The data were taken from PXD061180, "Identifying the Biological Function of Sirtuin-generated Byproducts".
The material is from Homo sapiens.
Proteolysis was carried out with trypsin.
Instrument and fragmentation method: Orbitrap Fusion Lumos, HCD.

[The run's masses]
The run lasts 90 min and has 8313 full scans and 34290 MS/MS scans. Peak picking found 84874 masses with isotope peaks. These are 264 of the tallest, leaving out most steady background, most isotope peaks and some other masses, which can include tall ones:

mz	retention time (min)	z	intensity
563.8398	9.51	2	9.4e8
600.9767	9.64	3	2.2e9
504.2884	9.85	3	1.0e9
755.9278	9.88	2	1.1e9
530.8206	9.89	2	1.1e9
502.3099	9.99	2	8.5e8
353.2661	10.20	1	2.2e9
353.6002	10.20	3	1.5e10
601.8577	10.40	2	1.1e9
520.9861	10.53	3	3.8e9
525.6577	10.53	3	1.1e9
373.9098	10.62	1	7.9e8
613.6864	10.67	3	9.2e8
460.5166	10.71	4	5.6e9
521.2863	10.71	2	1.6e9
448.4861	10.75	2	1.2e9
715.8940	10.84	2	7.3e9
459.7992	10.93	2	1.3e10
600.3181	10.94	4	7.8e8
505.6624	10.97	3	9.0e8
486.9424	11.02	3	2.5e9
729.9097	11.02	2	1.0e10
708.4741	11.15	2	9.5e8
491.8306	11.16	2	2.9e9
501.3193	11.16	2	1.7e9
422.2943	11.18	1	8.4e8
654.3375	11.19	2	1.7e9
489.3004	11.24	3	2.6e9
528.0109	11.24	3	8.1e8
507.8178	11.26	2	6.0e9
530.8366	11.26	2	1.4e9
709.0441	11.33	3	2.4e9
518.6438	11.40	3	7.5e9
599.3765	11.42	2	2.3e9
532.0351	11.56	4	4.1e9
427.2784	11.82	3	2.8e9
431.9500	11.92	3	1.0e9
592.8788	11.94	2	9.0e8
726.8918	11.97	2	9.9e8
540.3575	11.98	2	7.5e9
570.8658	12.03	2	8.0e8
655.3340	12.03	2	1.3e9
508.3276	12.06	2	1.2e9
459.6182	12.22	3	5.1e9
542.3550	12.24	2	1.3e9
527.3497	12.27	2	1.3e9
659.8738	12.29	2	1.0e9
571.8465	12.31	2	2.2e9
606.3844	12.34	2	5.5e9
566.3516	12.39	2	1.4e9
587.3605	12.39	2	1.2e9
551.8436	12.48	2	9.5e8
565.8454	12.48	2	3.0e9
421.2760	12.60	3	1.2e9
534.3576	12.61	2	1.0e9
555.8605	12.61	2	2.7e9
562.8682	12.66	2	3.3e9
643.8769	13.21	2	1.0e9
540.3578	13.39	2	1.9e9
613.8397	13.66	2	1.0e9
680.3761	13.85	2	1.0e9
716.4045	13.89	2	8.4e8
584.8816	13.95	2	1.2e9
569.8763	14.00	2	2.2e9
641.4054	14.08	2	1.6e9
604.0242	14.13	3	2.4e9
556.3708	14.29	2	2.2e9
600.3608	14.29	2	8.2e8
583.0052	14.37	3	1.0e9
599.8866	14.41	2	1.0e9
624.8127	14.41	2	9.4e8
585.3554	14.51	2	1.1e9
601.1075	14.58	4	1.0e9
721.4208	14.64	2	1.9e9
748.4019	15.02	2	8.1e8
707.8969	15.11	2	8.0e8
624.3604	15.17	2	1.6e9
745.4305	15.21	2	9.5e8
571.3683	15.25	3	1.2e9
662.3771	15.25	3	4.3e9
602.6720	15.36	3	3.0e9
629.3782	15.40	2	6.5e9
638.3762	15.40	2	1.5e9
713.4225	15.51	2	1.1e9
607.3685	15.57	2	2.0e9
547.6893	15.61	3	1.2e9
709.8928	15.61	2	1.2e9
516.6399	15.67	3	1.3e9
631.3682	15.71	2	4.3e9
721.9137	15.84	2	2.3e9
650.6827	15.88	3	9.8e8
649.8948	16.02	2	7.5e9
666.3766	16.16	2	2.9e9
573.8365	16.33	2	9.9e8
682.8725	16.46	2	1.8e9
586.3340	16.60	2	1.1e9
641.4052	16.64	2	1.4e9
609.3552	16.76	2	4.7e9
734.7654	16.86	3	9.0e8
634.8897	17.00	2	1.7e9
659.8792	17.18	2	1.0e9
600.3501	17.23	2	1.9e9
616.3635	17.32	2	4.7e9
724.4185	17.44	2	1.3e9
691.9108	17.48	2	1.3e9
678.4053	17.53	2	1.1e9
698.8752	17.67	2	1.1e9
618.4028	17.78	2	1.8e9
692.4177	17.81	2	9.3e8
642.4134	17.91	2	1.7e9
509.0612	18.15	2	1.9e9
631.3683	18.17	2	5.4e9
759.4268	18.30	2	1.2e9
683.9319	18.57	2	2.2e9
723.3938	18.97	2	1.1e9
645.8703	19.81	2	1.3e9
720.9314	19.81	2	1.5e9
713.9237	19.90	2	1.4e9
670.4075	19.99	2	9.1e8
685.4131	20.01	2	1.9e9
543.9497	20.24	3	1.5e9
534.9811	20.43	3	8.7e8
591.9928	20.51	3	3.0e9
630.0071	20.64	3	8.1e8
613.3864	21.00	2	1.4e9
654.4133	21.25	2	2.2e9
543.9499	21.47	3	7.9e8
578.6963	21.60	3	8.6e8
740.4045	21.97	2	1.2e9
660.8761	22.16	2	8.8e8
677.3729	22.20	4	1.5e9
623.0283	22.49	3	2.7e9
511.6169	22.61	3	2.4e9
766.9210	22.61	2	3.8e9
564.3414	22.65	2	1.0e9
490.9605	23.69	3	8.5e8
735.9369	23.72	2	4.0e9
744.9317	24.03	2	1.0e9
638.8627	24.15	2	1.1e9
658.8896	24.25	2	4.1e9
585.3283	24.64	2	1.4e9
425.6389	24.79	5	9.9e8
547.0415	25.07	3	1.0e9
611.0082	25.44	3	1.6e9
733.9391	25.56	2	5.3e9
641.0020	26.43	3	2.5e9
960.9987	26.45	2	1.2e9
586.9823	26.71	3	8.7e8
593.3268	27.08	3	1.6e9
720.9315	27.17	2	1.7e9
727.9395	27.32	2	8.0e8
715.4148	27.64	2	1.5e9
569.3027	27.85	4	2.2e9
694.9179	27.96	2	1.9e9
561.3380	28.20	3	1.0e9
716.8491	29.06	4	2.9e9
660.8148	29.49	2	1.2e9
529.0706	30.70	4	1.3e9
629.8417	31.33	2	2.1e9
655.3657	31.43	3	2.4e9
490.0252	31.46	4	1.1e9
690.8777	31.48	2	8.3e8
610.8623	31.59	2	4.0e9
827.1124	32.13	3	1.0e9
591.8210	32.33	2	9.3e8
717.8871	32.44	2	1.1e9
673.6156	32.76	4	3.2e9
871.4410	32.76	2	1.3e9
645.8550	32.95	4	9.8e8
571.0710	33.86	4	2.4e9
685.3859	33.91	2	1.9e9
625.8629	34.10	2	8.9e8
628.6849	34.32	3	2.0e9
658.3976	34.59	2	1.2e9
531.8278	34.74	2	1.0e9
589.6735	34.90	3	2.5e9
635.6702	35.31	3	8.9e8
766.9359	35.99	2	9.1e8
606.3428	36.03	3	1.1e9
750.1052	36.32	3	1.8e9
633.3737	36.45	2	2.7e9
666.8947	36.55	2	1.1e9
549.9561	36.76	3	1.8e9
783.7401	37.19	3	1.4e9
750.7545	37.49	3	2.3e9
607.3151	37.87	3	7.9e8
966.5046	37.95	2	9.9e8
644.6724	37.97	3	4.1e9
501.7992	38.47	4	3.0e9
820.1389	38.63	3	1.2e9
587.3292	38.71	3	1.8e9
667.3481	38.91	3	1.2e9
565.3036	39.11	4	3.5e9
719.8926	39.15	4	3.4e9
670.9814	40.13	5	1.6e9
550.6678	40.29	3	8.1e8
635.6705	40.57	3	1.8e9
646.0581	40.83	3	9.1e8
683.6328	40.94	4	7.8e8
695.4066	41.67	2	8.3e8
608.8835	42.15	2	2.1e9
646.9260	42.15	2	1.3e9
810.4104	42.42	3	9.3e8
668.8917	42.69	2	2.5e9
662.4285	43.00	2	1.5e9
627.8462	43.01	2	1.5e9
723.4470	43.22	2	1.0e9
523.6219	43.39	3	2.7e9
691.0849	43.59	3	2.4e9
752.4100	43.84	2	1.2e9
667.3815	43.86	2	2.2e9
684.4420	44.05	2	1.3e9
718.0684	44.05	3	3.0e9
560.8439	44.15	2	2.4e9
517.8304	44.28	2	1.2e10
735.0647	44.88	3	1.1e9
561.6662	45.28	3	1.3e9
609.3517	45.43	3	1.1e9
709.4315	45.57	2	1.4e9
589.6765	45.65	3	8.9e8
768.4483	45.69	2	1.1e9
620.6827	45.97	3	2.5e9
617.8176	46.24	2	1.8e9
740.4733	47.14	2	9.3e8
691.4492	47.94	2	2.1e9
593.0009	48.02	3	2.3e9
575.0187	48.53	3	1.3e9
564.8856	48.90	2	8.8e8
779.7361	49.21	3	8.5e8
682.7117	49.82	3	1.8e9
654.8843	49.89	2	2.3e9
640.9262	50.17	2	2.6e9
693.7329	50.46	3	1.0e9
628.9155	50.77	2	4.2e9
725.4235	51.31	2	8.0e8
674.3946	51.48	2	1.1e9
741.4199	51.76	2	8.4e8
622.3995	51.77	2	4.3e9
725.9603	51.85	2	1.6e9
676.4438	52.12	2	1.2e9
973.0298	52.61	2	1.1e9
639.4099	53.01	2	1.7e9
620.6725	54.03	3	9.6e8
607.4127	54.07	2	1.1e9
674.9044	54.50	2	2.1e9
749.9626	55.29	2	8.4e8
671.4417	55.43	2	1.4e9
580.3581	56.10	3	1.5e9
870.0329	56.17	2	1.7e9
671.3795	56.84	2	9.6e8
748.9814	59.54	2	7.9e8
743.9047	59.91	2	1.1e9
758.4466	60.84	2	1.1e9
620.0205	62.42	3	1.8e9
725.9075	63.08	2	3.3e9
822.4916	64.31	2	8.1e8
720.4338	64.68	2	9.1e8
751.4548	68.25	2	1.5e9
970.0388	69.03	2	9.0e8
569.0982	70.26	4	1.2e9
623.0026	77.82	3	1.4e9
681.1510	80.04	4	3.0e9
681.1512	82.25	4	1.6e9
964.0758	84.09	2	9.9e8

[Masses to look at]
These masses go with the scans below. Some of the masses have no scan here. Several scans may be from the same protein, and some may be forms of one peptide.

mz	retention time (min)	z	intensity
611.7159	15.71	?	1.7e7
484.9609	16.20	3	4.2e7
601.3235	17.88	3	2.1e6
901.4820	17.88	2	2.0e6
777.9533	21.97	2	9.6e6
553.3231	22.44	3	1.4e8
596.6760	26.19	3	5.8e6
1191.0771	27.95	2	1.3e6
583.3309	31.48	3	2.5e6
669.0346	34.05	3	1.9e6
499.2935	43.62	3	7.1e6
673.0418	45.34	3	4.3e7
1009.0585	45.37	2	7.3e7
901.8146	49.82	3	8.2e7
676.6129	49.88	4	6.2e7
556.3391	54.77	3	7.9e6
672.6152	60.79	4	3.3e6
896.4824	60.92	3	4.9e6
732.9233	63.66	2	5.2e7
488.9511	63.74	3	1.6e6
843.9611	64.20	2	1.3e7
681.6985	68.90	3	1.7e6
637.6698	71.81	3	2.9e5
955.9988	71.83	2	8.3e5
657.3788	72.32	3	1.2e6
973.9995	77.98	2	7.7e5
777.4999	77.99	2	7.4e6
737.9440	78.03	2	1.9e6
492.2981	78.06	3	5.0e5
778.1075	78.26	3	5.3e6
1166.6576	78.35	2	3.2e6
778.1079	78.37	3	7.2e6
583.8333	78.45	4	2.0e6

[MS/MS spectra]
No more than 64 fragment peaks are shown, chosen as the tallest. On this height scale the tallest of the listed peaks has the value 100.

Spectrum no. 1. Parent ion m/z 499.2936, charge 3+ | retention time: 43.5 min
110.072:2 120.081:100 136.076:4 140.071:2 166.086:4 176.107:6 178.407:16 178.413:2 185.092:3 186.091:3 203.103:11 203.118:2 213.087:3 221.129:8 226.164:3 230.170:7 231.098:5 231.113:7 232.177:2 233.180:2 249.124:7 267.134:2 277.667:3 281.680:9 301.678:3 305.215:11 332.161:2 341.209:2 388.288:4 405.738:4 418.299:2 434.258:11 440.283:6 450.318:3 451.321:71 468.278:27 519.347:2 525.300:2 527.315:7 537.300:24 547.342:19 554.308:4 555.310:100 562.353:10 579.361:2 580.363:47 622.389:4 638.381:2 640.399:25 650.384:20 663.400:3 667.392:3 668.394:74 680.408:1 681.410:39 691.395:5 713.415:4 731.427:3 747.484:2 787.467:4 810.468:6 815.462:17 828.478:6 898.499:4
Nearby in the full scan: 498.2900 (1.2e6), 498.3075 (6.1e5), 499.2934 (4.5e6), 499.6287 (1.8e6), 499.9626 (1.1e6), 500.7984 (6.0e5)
Peptide candidates:
  [TMTpro]-YSIFTEK[TMTpro] (prob. 0.98)
Fragment assignments: 120.08 = imm(F); 136.08 = imm(Y); 203.10 = internal TE-CO; 213.09 = internal TE-H2O; 221.13 = internal FT-CO; 226.16 = y1++; 231.10 = internal TE; 231.11 = internal FT-H2O; 249.12 = internal FT; 281.68 = y2-H2O++; 305.22 = intact tag; 341.21 = y3++; 405.74 = y4-H2O++; 440.28 = a1; 451.32 = y1; 468.28 = b1; 527.32 = a2; 537.30 = b2-H2O; 555.31 = b2; 562.35 = y2-H2O; 580.36 = y2; 640.40 = a3; 650.38 = b3-H2O; 663.40 = y3-H2O; 668.39 = b3; 681.41 = y3; 787.47 = a4; 810.47 = y4-H2O; 815.46 = b4; 828.48 = y4; 898.50 = b5-H2O

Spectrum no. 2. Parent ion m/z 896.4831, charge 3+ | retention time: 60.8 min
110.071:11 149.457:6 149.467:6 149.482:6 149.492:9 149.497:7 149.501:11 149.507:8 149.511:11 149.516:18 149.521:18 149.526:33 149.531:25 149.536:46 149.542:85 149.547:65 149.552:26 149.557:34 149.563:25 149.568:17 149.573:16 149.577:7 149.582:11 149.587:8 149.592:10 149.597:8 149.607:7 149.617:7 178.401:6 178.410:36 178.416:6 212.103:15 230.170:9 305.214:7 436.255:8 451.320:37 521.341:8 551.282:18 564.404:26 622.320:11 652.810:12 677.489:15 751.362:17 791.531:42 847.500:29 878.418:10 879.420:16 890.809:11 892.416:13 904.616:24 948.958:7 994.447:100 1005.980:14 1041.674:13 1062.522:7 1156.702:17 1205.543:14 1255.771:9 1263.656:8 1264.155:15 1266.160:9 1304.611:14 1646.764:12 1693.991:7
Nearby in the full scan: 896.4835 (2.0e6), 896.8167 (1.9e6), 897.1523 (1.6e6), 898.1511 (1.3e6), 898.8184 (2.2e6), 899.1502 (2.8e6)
Peptide candidates:
  [TMTpro]-MDAEQDPNVQVDHLNLLK[TMTpro] (prob. 0.99)
Fragment assignments: 110.07 = imm(H); 212.10 = internal PN; 305.21 = intact tag; 436.26 = b1; 451.32 = y1; 521.34 = y6++; 551.28 = b2; 564.40 = y2; 622.32 = b3; 677.49 = y3; 751.36 = b4; 791.53 = y4; 847.50 = y12++; 879.42 = b5; 890.81 = precursor-NH3+++; 892.42 = b13++; 904.62 = y5; 948.96 = b14++; 994.45 = b6; 1005.98 = b15++; 1041.67 = y6; 1062.52 = b16++; 1156.70 = y7; 1205.54 = b8; 1255.77 = y8; 1304.61 = b9; 1646.76 = b12; 1693.99 = y12

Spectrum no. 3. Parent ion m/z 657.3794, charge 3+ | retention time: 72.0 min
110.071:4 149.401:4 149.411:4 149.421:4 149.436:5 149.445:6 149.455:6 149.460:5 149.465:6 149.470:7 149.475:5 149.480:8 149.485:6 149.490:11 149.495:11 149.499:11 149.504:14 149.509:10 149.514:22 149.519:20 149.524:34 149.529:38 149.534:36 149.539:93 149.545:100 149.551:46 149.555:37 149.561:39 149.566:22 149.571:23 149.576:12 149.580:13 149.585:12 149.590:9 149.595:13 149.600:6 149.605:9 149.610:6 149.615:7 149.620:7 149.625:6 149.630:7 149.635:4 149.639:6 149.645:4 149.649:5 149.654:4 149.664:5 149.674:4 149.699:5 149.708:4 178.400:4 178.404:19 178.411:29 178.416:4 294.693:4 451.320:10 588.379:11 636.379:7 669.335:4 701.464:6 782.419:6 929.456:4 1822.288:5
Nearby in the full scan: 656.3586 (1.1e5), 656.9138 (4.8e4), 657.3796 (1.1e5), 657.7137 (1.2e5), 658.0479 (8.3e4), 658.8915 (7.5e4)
Peptide candidates:
  [TMTpro]-FC[Carbamidomethyl]GLM[Oxidation]VQLLHK[TMTpro] (prob. 0.90)
Fragment assignments: 110.07 = imm(H); 294.69 = y2++; 451.32 = y1; 588.38 = y2; 669.34 = b3; 701.46 = y3; 782.42 = b4; 929.46 = b5

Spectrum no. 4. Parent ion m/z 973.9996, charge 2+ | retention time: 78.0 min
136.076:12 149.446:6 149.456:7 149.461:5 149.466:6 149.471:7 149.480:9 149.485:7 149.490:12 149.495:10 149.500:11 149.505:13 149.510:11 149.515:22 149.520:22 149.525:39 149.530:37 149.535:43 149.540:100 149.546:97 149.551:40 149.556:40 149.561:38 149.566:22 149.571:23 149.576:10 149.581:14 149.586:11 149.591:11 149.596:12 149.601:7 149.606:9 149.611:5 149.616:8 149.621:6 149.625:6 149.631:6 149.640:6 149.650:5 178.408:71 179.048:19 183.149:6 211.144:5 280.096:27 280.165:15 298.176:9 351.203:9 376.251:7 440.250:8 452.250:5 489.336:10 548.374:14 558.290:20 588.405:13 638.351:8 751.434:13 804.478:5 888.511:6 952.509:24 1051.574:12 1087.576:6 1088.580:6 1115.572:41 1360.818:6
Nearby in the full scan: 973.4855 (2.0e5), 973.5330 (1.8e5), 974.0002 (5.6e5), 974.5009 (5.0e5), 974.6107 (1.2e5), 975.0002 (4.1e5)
Peptide candidates:
  [TMTpro]-M[Oxidation]VSISNYPLSAALTC[Carbamidomethyl] (prob. 0.85)
  none of these (prob. 0.15)
Fragment assignments: 136.08 = imm(Y); 179.05 = y1; 280.10 = y2; 452.25 = b1; 638.35 = b3; 751.43 = b4; 888.51 = b6-CH4SO; 952.51 = b6; 1051.57 = b7-CH4SO; 1087.58 = a7; 1088.58 = a7 iso1; 1115.57 = b7

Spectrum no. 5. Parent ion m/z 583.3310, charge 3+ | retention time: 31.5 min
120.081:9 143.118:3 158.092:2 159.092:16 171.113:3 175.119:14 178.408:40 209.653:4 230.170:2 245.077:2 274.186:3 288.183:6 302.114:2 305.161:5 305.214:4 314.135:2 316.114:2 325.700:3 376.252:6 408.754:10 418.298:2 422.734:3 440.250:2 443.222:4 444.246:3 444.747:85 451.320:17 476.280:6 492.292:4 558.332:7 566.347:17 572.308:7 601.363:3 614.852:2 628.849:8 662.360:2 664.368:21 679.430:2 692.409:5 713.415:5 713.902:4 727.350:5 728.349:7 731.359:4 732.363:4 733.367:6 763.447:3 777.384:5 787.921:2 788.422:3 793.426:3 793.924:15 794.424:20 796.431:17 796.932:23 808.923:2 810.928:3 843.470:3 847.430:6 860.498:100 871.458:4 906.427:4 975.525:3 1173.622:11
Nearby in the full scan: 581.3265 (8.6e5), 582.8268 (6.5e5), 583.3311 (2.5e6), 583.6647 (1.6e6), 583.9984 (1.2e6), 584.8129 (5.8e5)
Peptide candidates:
  [TMTpro]-NRPTDPASLAVFR (prob. 0.99)
Fragment assignments: 120.08 = imm(F); 143.12 = internal AV-CO; 158.09 = y1-NH3; 171.11 = internal AV; 175.12 = y1; 288.18 = b2++; 305.16 = y2-NH3; 305.21 = intact tag; 314.14 = internal PTD; 440.25 = internal PASLA; 444.75 = b5++; 492.29 = y4; 558.33 = b2-NH3; 572.31 = b8++; 628.85 = b9++; 664.37 = b10++; 692.41 = y6; 713.90 = b11++; 763.45 = y7; 843.47 = y8-NH3; 860.50 = y8; 871.46 = b5-NH3; 975.53 = y9; 1173.62 = y11

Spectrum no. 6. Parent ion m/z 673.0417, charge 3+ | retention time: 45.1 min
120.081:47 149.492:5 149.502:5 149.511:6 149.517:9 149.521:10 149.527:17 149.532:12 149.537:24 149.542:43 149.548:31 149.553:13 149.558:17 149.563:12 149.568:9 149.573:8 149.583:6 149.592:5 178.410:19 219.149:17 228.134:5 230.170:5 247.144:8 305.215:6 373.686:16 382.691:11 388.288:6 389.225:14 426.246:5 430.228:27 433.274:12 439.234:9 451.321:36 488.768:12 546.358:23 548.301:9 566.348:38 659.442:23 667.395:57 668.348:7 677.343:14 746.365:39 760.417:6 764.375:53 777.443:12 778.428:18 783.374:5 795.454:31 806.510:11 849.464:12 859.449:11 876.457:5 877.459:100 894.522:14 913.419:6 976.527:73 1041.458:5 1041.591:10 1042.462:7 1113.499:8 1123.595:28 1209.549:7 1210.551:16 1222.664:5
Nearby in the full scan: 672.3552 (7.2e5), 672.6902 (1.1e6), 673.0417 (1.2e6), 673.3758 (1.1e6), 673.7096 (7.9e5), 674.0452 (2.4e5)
Peptide candidates:
  [TMTpro]-NEESLVFVQTDK[TMTpro] (prob. 0.99)
Fragment assignments: 120.08 = imm(F); 219.15 = internal VF-CO; 228.13 = internal VQ; 247.14 = internal VF; 305.22 = intact tag; 389.23 = y4-H2O++; 451.32 = y1; 548.30 = b2; 566.35 = y2; 667.40 = y3; 677.34 = b3; 746.37 = b4-H2O; 764.38 = b4; 777.44 = y4-H2O; 778.43 = y4-NH3; 795.45 = y4; 849.46 = a5; 859.45 = b5-H2O; 877.46 = b5; 894.52 = y5; 976.53 = b6; 1041.59 = y6; 1123.60 = b7; 1222.66 = b8

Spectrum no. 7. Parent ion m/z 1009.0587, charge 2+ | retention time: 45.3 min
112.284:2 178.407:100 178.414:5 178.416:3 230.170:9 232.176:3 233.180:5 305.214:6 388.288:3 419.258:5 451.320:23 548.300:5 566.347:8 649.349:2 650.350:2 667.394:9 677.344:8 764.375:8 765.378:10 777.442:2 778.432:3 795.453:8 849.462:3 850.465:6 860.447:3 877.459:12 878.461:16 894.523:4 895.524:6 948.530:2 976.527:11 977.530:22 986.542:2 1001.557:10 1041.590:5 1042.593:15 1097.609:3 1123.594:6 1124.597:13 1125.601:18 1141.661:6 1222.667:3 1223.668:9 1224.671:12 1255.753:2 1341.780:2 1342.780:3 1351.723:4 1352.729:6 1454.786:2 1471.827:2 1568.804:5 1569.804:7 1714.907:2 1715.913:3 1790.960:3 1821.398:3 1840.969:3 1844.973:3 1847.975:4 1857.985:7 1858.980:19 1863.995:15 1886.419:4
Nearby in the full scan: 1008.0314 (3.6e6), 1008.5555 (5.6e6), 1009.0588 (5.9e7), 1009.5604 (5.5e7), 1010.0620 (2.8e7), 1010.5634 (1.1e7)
The same neutral mass as scan 6, at another charge and at about the same time. Shared peaks include that scan's b7, b8, y1, y2, y3, y4, y5 and y6.
Peptide candidates:
  [TMTpro]-NEESLVFVQTDK[TMTpro] (prob. 0.99)
Fragment assignments: 305.21 = intact tag; 419.26 = b1; 451.32 = y1; 548.30 = b2; 566.35 = y2; 649.35 = a3; 667.39 = y3; 677.34 = b3; 764.38 = b4; 777.44 = y4-H2O; 778.43 = y4-NH3; 795.45 = y4; 849.46 = a5; 877.46 = b5; 894.52 = y5; 948.53 = a6; 976.53 = b6; 1041.59 = y6; 1123.59 = b7; 1222.67 = b8

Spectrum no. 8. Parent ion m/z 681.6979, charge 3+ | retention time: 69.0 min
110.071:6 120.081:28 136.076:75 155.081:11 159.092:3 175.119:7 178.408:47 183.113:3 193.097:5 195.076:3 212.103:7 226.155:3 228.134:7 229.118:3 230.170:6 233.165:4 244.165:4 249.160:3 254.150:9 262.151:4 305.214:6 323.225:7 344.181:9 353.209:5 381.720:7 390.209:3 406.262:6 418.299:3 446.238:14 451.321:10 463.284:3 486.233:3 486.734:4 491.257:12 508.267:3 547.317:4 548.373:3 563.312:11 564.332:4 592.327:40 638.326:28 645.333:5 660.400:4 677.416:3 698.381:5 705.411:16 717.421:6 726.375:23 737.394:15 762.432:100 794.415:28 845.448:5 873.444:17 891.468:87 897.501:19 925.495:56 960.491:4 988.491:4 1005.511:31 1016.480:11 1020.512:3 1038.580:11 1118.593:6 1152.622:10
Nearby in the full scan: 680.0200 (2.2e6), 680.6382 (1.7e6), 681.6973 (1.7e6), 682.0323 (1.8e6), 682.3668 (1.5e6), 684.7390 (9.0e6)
Peptide candidates:
  [TMTpro]-TGELGYLNPGVFTQSR (prob. 0.99)
Fragment assignments: 120.08 = imm(F); 136.08 = imm(Y); 155.08 = internal PG; 175.12 = y1; 212.10 = internal NP; 228.13 = internal LN; 254.15 = internal PGV; 262.15 = y2; 305.21 = intact tag; 390.21 = y3; 406.26 = b1; 446.24 = y8++; 463.28 = b2; 491.26 = y4; 564.33 = a3; 592.33 = b3; 638.33 = y5; 677.42 = a4; 705.41 = b4; 737.39 = y6; 762.43 = b5; 794.42 = y7; 891.47 = y8; 897.50 = a6; 925.50 = b6; 988.49 = y9-NH3; 1005.51 = y9; 1038.58 = b7; 1118.59 = y10; 1152.62 = b8

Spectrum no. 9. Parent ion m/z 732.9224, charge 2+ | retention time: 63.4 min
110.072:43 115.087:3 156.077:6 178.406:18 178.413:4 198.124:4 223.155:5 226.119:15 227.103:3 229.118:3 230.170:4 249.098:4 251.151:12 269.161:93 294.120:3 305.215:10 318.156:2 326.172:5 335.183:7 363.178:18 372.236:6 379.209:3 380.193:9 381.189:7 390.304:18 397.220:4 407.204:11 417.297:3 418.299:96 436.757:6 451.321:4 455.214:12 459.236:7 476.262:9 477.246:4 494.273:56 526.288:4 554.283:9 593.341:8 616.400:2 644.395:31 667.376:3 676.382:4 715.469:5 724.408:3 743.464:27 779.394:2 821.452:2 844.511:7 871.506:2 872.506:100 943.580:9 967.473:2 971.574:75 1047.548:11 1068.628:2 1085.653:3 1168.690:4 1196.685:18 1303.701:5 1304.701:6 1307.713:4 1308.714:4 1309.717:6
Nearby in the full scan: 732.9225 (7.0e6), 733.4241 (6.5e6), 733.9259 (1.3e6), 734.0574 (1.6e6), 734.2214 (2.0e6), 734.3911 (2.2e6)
Peptide candidates:
  [TMTpro]-LPEVEVPQHL (prob. 0.99)
Fragment assignments: 110.07 = imm(H); 198.12 = internal PQ-CO; 226.12 = internal PQ; 227.10 = internal PE; 229.12 = internal EV; 251.15 = y2-H2O; 269.16 = y2; 305.22 = intact tag; 326.17 = internal PEV; 363.18 = internal PQH; 379.21 = y3-H2O; 380.19 = y3-NH3; 390.30 = a1; 397.22 = y3; 418.30 = b1; 455.21 = internal PEVE; 476.26 = y4-H2O; 477.25 = y4-NH3; 494.27 = y4; 554.28 = internal PEVEV; 593.34 = y5; 616.40 = a3; 644.40 = b3; 667.38 = b9++; 715.47 = a4; 724.41 = precursor-NH3++; 743.46 = b4; 821.45 = y7; 844.51 = a5; 872.51 = b5; 943.58 = a6; 971.57 = b6; 1047.55 = y9; 1068.63 = b7; 1168.69 = a8; 1196.69 = b8

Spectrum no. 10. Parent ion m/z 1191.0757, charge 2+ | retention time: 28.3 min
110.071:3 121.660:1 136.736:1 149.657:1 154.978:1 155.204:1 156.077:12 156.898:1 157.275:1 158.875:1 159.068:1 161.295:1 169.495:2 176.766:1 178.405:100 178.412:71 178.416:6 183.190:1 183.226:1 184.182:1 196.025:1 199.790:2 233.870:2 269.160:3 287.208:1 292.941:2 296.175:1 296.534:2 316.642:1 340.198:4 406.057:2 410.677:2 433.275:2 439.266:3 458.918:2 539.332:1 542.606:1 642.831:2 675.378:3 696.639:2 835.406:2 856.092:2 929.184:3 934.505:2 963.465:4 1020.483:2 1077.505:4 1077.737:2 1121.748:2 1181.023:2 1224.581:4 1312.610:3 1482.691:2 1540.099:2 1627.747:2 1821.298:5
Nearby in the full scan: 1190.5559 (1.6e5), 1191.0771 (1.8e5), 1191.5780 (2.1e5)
Peptide candidates:
  [TMTpro]-QQNC[Carbamidomethyl]QGGFSSTQDTVVALH (prob. 0.99)
Fragment assignments: 110.07 = imm(H); 156.08 = y1; 269.16 = y2; 340.20 = y3; 433.28 = b1; 439.27 = y4; 675.38 = b3; 835.41 = b4; 963.47 = b5; 1020.48 = b6; 1077.51 = b7; 1224.58 = b8; 1627.75 = b12

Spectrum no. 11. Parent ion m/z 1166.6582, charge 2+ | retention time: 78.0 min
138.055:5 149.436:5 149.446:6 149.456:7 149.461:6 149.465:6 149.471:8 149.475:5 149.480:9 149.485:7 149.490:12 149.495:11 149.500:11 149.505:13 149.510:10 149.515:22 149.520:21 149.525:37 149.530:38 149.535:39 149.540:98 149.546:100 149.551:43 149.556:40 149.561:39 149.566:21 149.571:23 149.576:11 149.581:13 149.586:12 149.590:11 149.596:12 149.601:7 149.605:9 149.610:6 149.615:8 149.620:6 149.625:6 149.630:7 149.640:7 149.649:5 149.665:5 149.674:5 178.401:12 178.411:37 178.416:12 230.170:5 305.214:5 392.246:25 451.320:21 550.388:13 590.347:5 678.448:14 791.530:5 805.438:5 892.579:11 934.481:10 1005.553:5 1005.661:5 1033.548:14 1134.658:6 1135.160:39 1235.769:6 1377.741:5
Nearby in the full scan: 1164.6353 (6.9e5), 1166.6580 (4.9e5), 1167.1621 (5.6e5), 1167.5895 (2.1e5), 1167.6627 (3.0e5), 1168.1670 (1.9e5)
Peptide candidates:
  [TMTpro]-SPTSQEVM[Oxidation]FLTIQVK[TMTpro] (prob. 0.90)
Fragment assignments: 305.21 = intact tag; 392.25 = b1; 451.32 = y1; 550.39 = y2; 590.35 = b3; 678.45 = y3; 791.53 = y4; 805.44 = b5; 892.58 = y5; 934.48 = b6; 1005.55 = a7; 1005.66 = y6; 1033.55 = b7; 1134.66 = precursor-CH4SO++; 1235.77 = y8-CH4SO

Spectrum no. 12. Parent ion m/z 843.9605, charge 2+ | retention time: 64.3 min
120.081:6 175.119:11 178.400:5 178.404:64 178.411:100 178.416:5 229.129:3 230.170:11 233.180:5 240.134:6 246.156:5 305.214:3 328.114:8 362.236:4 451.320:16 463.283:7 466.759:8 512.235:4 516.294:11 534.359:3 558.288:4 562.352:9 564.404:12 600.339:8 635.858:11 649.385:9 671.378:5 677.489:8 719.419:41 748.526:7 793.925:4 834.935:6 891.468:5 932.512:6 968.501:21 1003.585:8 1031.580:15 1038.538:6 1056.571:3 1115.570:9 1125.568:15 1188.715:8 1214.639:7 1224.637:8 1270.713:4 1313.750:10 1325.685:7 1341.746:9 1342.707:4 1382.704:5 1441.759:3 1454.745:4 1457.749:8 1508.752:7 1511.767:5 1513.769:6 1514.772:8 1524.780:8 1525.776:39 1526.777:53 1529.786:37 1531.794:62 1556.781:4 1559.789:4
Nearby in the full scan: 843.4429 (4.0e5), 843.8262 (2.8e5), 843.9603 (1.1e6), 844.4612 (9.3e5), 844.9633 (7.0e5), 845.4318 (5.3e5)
Peptide candidates:
  [TMTpro]-GTVSFGDFVQVAR (prob. 0.99)
Fragment assignments: 120.08 = imm(F); 175.12 = y1; 229.13 = y2-NH3; 246.16 = y2; 305.21 = intact tag; 362.24 = b1; 463.28 = b2; 534.36 = a3; 562.35 = b3; 649.39 = b4; 719.42 = y6; 891.47 = y8; 968.50 = b7; 1038.54 = y9; 1115.57 = b8; 1125.57 = y10; 1214.64 = b9; 1224.64 = y11; 1325.69 = y12; 1342.71 = b10; 1441.76 = b11

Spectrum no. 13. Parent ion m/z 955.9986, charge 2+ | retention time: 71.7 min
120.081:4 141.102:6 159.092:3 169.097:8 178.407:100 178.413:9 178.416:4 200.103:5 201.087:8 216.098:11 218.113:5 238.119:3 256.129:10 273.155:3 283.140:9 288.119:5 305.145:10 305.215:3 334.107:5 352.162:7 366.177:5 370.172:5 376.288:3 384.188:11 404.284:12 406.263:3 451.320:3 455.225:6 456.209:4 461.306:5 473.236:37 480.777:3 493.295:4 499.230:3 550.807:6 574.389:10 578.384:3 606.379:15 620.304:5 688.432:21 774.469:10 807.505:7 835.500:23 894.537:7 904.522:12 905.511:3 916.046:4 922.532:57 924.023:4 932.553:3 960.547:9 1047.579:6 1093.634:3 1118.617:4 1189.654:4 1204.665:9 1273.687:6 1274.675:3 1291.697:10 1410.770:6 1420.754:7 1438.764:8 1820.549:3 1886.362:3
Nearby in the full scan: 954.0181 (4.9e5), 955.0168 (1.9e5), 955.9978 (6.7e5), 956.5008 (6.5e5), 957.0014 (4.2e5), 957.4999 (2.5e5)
Peptide candidates:
  [TMTpro]-VGLNFSPGQSFPASQA (prob. 0.99)
Fragment assignments: 120.08 = imm(F); 141.10 = internal PA-CO; 169.10 = internal PA; 200.10 = y2-H2O; 201.09 = y2-NH3; 216.10 = internal QS; 218.11 = y2; 238.12 = internal PAS-H2O; 256.13 = internal PAS; 283.14 = internal PGQ; 288.12 = y3-NH3; 305.15 = y3; 305.22 = intact tag; 370.17 = internal SPGQ; 376.29 = a1; 384.19 = internal PASQ; 404.28 = b1; 455.23 = y5-H2O; 456.21 = y5-NH3; 461.31 = b2; 473.24 = y5; 574.39 = b3; 620.30 = y6; 688.43 = b4; 807.51 = a5; 835.50 = b5; 894.54 = a6; 904.52 = b6-H2O; 905.51 = b6-NH3; 922.53 = b6; 1204.67 = b9; 1273.69 = b10-H2O; 1274.68 = b10-NH3; 1291.70 = b10; 1410.77 = a11; 1420.75 = b11-H2O; 1438.76 = b11

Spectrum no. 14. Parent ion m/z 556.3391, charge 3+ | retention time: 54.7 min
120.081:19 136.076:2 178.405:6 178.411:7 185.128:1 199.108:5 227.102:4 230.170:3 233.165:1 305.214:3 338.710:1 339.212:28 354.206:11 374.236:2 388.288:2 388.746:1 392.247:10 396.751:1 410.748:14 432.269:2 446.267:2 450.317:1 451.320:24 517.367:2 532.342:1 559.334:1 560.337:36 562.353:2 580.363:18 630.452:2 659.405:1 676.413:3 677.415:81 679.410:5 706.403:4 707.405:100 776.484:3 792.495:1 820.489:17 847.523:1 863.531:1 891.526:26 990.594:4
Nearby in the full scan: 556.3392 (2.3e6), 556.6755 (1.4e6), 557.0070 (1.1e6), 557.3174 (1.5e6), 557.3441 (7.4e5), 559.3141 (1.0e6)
Peptide candidates:
  [TMTpro]-SPAFLAVPEK[TMTpro] (prob. 0.99)
Fragment assignments: 120.08 = imm(F); 185.13 = internal LA; 199.11 = internal PE-CO; 227.10 = internal PE; 305.21 = intact tag; 339.21 = y3++; 388.75 = y4++; 392.25 = b1; 451.32 = y1; 532.34 = a3; 560.34 = b3; 562.35 = y2-H2O; 580.36 = y2; 659.41 = y3-H2O; 677.42 = y3; 679.41 = a4; 707.41 = b4; 776.48 = y4; 792.50 = a5; 820.49 = b5; 847.52 = y5; 863.53 = a6; 891.53 = b6; 990.59 = b7

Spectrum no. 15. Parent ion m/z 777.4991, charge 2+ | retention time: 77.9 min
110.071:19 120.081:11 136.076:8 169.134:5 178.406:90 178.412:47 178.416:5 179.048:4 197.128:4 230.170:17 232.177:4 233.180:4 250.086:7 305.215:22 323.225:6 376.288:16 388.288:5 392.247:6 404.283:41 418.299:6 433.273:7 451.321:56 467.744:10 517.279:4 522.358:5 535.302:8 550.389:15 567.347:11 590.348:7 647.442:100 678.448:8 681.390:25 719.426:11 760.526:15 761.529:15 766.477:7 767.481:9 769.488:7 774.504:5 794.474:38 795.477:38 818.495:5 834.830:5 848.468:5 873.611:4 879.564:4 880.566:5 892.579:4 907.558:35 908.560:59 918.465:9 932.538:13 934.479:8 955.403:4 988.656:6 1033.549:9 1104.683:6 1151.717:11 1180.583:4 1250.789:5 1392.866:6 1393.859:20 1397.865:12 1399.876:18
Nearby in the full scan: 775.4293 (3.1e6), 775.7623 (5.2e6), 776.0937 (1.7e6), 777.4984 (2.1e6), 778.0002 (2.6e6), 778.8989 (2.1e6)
Peptide candidates:
  [TMTpro]-VYNLLPVK[TMTpro] (prob. 0.99)
Fragment assignments: 136.08 = imm(Y); 305.22 = intact tag; 376.29 = a1; 404.28 = b1; 451.32 = y1; 550.39 = y2; 567.35 = b2; 647.44 = y3; 681.39 = b3; 760.53 = y4; 766.48 = a4; 794.47 = b4; 795.48 = b4 iso1; 873.61 = y5; 879.56 = a5; 880.57 = a5 iso1; 907.56 = b5

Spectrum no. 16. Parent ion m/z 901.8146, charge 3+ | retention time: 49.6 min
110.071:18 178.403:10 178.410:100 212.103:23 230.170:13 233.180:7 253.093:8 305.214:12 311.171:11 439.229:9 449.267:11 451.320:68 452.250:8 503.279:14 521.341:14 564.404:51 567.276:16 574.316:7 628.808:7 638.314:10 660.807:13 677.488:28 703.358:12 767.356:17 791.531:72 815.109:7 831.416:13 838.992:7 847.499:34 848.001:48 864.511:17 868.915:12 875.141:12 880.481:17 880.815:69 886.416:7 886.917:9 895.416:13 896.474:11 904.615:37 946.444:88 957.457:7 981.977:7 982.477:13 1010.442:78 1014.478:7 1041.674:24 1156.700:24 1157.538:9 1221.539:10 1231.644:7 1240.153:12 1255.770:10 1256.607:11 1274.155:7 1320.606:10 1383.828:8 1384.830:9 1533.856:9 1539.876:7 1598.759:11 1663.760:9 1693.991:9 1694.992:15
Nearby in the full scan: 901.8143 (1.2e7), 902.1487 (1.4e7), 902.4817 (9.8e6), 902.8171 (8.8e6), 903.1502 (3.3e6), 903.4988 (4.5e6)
Compared with scan 2, the neutral mass is about 15.99 Da heavier. Shared peaks include that scan's y4, y5, y6, y6++, y7, y8, y12 and y12++. Shifted by that mass: that scan's b1 to 452.25, b2 to 567.28, b3 to 638.31, b4 to 767.36, b5 to 895.42.
Peptide candidates:
  [TMTpro]-M[Oxidation]DAEQDPNVQVDHLNLLK[TMTpro] (prob. 0.99)
Fragment assignments: 110.07 = imm(H); 212.10 = internal PN; 253.09 = internal DH; 305.21 = intact tag; 311.17 = internal PNV; 439.23 = internal PNVQ; 451.32 = y1; 452.25 = b1; 503.28 = b2-CH4SO; 521.34 = y6++; 564.40 = y2; 567.28 = b2; 574.32 = b3-CH4SO; 638.31 = b3; 677.49 = y3; 703.36 = b4-CH4SO; 767.36 = b4; 791.53 = y4; 831.42 = b5-CH4SO; 838.99 = y12-NH3++; 847.50 = y12++; 848.00 = y12++ iso1; 880.48 = precursor-CH4SO+++; 895.42 = b5; 904.62 = y5; 946.44 = b6-CH4SO; 1010.44 = b6; 1041.67 = y6; 1156.70 = y7; 1157.54 = b8-CH4SO; 1221.54 = b8; 1255.77 = y8; 1256.61 = b9-CH4SO; 1320.61 = b9; 1383.83 = y9; 1384.83 = y9 iso1; 1598.76 = b12-CH4SO; 1693.99 = y12; 1694.99 = y12 iso1

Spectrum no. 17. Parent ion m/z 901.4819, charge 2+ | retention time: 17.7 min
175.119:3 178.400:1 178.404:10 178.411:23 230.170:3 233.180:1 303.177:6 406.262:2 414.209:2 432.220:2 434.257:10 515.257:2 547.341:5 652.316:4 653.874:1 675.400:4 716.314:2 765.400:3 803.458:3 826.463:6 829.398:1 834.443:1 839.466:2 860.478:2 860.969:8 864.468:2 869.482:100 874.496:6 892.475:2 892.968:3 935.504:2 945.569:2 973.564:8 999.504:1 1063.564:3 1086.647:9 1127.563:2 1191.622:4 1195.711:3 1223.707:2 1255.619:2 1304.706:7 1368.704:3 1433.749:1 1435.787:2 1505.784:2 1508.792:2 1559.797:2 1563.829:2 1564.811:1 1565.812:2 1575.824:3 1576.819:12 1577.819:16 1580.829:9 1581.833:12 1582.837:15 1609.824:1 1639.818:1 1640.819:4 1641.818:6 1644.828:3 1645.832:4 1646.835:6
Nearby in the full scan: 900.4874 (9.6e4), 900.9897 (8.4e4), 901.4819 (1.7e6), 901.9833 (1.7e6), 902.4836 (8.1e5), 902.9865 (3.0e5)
Peptide candidates:
  [TMTpro]-ELQQAVLHM[Oxidation]EQR (prob. 0.99)
Fragment assignments: 175.12 = y1; 303.18 = y2; 406.26 = a1; 414.21 = y3-H2O; 432.22 = y3; 434.26 = b1; 515.26 = y4-CH4SO; 547.34 = b2; 652.32 = y5-CH4SO; 675.40 = b3; 716.31 = y5; 765.40 = y6-CH4SO; 803.46 = b4; 829.40 = y6; 864.47 = y7-CH4SO; 869.48 = precursor-CH4SO++; 874.50 = b5; 892.48 = precursor-H2O++; 892.97 = precursor-NH3++; 935.50 = y8-CH4SO; 945.57 = a6; 973.56 = b6; 999.50 = y8; 1063.56 = y9-CH4SO; 1086.65 = b7; 1127.56 = y9; 1191.62 = y10-CH4SO; 1195.71 = a8; 1223.71 = b8; 1255.62 = y10; 1304.71 = y11-CH4SO; 1368.70 = y11; 1435.79 = b10-CH4SO; 1609.82 = b11-H2O

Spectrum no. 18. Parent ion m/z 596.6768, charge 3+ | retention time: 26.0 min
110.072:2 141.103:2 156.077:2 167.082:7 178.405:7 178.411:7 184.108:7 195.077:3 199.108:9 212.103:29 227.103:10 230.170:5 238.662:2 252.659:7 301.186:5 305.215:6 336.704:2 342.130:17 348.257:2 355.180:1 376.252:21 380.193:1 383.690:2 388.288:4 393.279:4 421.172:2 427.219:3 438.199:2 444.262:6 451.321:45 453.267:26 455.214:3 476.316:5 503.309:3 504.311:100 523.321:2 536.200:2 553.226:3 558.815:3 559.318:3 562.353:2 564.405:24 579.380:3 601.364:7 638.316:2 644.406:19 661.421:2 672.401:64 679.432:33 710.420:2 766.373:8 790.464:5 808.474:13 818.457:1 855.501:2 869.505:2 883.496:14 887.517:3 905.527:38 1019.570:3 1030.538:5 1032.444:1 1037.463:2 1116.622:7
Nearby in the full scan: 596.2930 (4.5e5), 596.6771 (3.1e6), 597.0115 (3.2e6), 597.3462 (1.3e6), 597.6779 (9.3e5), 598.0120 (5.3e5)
Peptide candidates:
  [TMTpro]-AQPAPNPEDLK[TMTpro] (prob. 0.99)
Fragment assignments: 184.11 = internal PN-CO; 199.11 = internal PE-CO; 212.10 = internal PN; 227.10 = internal PE; 305.22 = intact tag; 342.13 = internal PED; 348.26 = a1; 376.25 = b1; 380.19 = internal PAPN; 438.20 = internal PNPE; 444.26 = y5-H2O++; 451.32 = y1; 453.27 = y5++; 455.21 = internal PEDL; 476.32 = a2; 504.31 = b2; 553.23 = internal PNPED; 558.82 = y7++; 559.32 = y7++ iso1; 564.41 = y2; 601.36 = b3; 644.41 = a4; 661.42 = y3-H2O; 672.40 = b4; 679.43 = y3; 790.46 = y4-H2O; 808.47 = y4; 855.50 = a6; 883.50 = b6; 887.52 = y5-H2O; 905.53 = y5; 1019.57 = y6; 1116.62 = y7

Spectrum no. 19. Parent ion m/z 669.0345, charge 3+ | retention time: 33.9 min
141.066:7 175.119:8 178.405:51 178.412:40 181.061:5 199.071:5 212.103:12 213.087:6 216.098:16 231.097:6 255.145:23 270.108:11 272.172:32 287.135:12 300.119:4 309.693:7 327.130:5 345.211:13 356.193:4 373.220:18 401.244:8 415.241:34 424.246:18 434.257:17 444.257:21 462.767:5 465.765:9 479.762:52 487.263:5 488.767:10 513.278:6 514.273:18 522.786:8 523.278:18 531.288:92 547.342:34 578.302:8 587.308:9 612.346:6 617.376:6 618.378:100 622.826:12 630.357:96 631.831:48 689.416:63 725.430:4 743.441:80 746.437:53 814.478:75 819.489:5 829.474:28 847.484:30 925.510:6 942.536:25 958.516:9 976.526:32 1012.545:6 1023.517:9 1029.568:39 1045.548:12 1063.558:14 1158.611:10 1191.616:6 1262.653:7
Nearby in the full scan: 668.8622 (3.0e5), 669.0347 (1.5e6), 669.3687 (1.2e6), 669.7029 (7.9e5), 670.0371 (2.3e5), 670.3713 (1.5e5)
Peptide candidates:
  [TMTpro]-ELAAGTESQALVSATPR (prob. 0.99)
Fragment assignments: 175.12 = y1; 213.09 = internal TE-H2O; 216.10 = internal SQ; 231.10 = internal TE; 255.15 = y2-NH3; 272.17 = y2; 287.14 = internal SQA; 356.19 = y3-NH3; 373.22 = y3; 434.26 = b1; 444.26 = y4; 462.77 = y9-H2O++; 513.28 = y5-H2O; 531.29 = y5; 547.34 = b2; 612.35 = y6-H2O; 618.38 = b3; 630.36 = y6; 689.42 = b4; 725.43 = y7-H2O; 743.44 = y7; 746.44 = b5; 814.48 = y8; 819.49 = a6; 829.47 = b6-H2O; 847.48 = b6; 925.51 = y9-NH3; 942.54 = y9; 958.52 = b7-H2O; 976.53 = b7; 1012.55 = y10-NH3; 1029.57 = y10; 1045.55 = b8-H2O; 1063.56 = b8; 1158.61 = y11; 1191.62 = b9; 1262.65 = b10

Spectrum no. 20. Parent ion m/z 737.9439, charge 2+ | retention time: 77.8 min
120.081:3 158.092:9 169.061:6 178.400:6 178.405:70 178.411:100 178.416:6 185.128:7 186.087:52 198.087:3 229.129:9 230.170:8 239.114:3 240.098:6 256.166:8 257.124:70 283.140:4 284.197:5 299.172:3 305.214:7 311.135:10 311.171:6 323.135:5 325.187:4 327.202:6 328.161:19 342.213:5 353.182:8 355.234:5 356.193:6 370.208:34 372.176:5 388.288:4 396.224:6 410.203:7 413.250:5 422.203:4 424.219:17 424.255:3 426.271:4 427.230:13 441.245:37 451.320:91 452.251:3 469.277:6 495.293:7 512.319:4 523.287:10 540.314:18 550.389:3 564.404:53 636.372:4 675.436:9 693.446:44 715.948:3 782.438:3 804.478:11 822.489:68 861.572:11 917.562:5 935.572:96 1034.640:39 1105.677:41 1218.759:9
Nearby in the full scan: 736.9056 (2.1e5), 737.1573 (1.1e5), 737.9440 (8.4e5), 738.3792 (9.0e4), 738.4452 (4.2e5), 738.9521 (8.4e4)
Peptide candidates:
  NAAIAVLEELK[TMTpro] (prob. 0.99)
Fragment assignments: 158.09 = a2; 169.06 = b2-NH3; 185.13 = internal AI; 186.09 = b2; 229.13 = a3; 239.11 = b3-H2O; 240.10 = b3-NH3; 256.17 = internal AAI; 257.12 = b3; 284.20 = internal IAV; 305.21 = intact tag; 327.20 = internal AAIA; 342.21 = a4; 353.18 = b4-NH3; 355.23 = internal AIAV; 370.21 = b4; 372.18 = internal LEE; 413.25 = a5; 424.22 = b5-NH3; 441.25 = b5; 451.32 = y1; 512.32 = a6; 523.29 = b6-NH3; 540.31 = b6; 564.40 = y2; 636.37 = b7-NH3; 675.44 = y3-H2O; 693.45 = y3; 782.44 = b8; 804.48 = y4-H2O; 822.49 = y4; 917.56 = y5-H2O; 935.57 = y5; 1034.64 = y6; 1105.68 = y7; 1218.76 = y8

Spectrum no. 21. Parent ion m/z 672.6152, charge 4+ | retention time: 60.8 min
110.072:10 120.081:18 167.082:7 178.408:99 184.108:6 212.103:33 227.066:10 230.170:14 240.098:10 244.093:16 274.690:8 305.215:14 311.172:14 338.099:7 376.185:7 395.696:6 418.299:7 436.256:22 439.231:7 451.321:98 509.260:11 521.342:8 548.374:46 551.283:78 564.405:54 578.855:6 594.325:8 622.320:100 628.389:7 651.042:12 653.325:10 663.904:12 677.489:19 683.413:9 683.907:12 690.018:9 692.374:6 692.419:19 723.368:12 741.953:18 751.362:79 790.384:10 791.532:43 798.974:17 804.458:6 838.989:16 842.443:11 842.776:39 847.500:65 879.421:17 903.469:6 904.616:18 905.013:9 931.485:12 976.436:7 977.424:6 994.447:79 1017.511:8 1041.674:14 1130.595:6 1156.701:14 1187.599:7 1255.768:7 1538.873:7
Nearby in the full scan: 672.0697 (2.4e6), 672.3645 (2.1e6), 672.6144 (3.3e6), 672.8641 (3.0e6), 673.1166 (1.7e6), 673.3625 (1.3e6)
The same neutral mass as scan 2, at another charge and at about the same time. Shared peaks include scan 2's y3, y4, y5, y6, y6++, y7, y8 and y12++.
Peptide candidates:
  [TMTpro]-MDAEQDPNVQVDHLNLLK[TMTpro] (prob. 0.99)
Fragment assignments: 110.07 = imm(H); 184.11 = internal PN-CO; 212.10 = internal PN; 244.09 = internal QD; 305.22 = intact tag; 311.17 = internal PNV; 436.26 = b1; 439.23 = internal PNVQ; 451.32 = y1; 521.34 = y6++; 551.28 = b2; 564.41 = y2; 578.86 = y7++; 594.33 = a3; 622.32 = b3; 628.39 = y8++; 653.33 = internal PNVQVD; 677.49 = y3; 683.41 = y9-H2O++; 683.91 = y9-NH3++; 692.42 = y9++; 723.37 = a4; 741.95 = y10++; 751.36 = b4; 791.53 = y4; 798.97 = y11++; 838.99 = y12-NH3++; 847.50 = y12++; 879.42 = b5; 904.62 = y5; 905.01 = y13++; 976.44 = b6-H2O; 977.42 = b6-NH3; 994.45 = b6; 1041.67 = y6; 1156.70 = y7; 1255.77 = y8

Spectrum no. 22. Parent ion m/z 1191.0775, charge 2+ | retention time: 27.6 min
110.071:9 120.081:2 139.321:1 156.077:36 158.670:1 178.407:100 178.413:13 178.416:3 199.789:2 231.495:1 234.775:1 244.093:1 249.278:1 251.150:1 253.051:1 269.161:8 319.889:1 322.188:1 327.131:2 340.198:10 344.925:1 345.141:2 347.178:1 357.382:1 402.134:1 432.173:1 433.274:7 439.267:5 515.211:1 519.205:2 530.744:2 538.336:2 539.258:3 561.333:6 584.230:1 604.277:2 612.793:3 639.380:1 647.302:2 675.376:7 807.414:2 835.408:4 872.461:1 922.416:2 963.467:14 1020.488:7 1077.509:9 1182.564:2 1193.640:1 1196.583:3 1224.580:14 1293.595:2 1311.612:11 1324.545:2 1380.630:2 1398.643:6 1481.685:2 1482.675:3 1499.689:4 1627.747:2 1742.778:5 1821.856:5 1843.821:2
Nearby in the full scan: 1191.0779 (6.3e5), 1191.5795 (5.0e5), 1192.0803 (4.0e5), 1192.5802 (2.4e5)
Same precursor as scan 10. The peaks in common include scan 10's b6, b7, b8, b12, y1, y2, y3 and y4.
Peptide candidates:
  [TMTpro]-QQNC[Carbamidomethyl]QGGFSSTQDTVVALH (prob. 0.99)
Fragment assignments: 110.07 = imm(H); 120.08 = imm(F); 156.08 = y1; 244.09 = internal QD; 251.15 = y2-H2O; 269.16 = y2; 322.19 = y3-H2O; 327.13 = internal TQD-H2O; 340.20 = y3; 345.14 = internal TQD; 432.17 = internal STQD; 433.27 = b1; 439.27 = y4; 538.34 = y5; 561.33 = b2; 639.38 = y6; 675.38 = b3; 807.41 = a4; 835.41 = b4; 963.47 = b5; 1020.49 = b6; 1077.51 = b7; 1182.56 = precursor-NH3++; 1196.58 = a8; 1224.58 = b8; 1293.60 = b9-H2O; 1311.61 = b9; 1380.63 = b10-H2O; 1398.64 = b10; 1481.69 = b11-H2O; 1482.68 = b11-NH3; 1499.69 = b11; 1627.75 = b12; 1742.78 = b13; 1843.82 = b14

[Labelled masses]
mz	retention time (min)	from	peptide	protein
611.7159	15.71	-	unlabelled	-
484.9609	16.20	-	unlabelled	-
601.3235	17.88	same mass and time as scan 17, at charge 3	[TMTpro]-ELQQAVLHM[Oxidation]EQR	NUCB1
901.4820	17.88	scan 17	[TMTpro]-ELQQAVLHM[Oxidation]EQR	NUCB1
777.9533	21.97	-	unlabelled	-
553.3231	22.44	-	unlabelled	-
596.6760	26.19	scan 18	[TMTpro]-AQPAPNPEDLK[TMTpro]	A2M of Bos taurus, a contaminant
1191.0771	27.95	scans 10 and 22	[TMTpro]-QQNC[Carbamidomethyl]QGGFSSTQDTVVALH	A2M of Bos taurus, a contaminant
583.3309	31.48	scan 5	[TMTpro]-NRPTDPASLAVFR	GGCX
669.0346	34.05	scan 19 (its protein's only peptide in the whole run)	[TMTpro]-ELAAGTESQALVSATPR	NSL1 (rests on one peptide)
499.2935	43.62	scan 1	[TMTpro]-YSIFTEK[TMTpro]	ATG4B
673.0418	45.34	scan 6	[TMTpro]-NEESLVFVQTDK[TMTpro]	A2M of Bos taurus, a contaminant
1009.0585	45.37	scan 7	[TMTpro]-NEESLVFVQTDK[TMTpro]	A2M of Bos taurus, a contaminant
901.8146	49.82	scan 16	[TMTpro]-M[Oxidation]DAEQDPNVQVDHLNLLK[TMTpro]	NUCB1
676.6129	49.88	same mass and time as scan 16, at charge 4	[TMTpro]-M[Oxidation]DAEQDPNVQVDHLNLLK[TMTpro]	NUCB1
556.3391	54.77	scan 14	[TMTpro]-SPAFLAVPEK[TMTpro]	A2M of Bos taurus, a contaminant
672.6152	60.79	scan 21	[TMTpro]-MDAEQDPNVQVDHLNLLK[TMTpro]	NUCB1
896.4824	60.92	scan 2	[TMTpro]-MDAEQDPNVQVDHLNLLK[TMTpro]	NUCB1
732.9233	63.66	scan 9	[TMTpro]-LPEVEVPQHL	NUCB1
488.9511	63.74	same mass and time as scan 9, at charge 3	[TMTpro]-LPEVEVPQHL	NUCB1
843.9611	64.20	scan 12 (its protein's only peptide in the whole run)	[TMTpro]-GTVSFGDFVQVAR	STXBP4 (rests on one peptide)
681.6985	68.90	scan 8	[TMTpro]-TGELGYLNPGVFTQSR	GGCX
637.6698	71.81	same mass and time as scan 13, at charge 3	[TMTpro]-VGLNFSPGQSFPASQA	A2M of Bos taurus, a contaminant
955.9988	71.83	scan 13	[TMTpro]-VGLNFSPGQSFPASQA	A2M of Bos taurus, a contaminant
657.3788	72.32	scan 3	[TMTpro]-FC[Carbamidomethyl]GLM[Oxidation]VQLLHK[TMTpro]	EMG1
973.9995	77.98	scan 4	[TMTpro]-M[Oxidation]VSISNYPLSAALTC[Carbamidomethyl]	EMG1
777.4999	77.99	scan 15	[TMTpro]-VYNLLPVK[TMTpro]	A2M of Bos taurus, a contaminant
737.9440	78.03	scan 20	NAAIAVLEELK[TMTpro]	STAU1
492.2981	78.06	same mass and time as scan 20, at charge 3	NAAIAVLEELK[TMTpro]	STAU1
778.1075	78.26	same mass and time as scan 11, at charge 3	[TMTpro]-SPTSQEVM[Oxidation]FLTIQVK[TMTpro]	A2M of Bos taurus, a contaminant
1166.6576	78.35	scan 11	[TMTpro]-SPTSQEVM[Oxidation]FLTIQVK[TMTpro]	A2M of Bos taurus, a contaminant
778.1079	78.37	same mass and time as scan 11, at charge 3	[TMTpro]-SPTSQEVM[Oxidation]FLTIQVK[TMTpro]	A2M of Bos taurus, a contaminant
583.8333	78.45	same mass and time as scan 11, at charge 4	[TMTpro]-SPTSQEVM[Oxidation]FLTIQVK[TMTpro]	A2M of Bos taurus, a contaminant

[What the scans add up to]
- Scans 2, 9, 16, 17 and 21: 3 peptides of Nucleobindin-1 (NUCB1, Q02818). These scans cover residues 119-136, 388-399 and 452-461 of its 461 residues.
- Scans 3 and 4: 2 peptides of Ribosomal RNA small subunit methyltransferase NEP1 (EMG1, Q92979). These scans cover residues 133-143 and 216-230 of its 244 residues.
- Scans 5 and 8: 2 peptides of Vitamin K-dependent gamma-carboxylase (GGCX, P38435). These scans cover residues 56-68 and 420-435 of its 758 residues.
- Scans 6, 7, 10, 11, 13, 14, 15, 18 and 22: 7 peptides of Alpha-2-macroglobulin (A2M, Q7SIH1, Bos taurus), a common contaminant. These scans cover residues 94-108, 124-135, 568-583, 618-625, 833-842, 1256-1266 and 1278-1296 of its 1510 residues.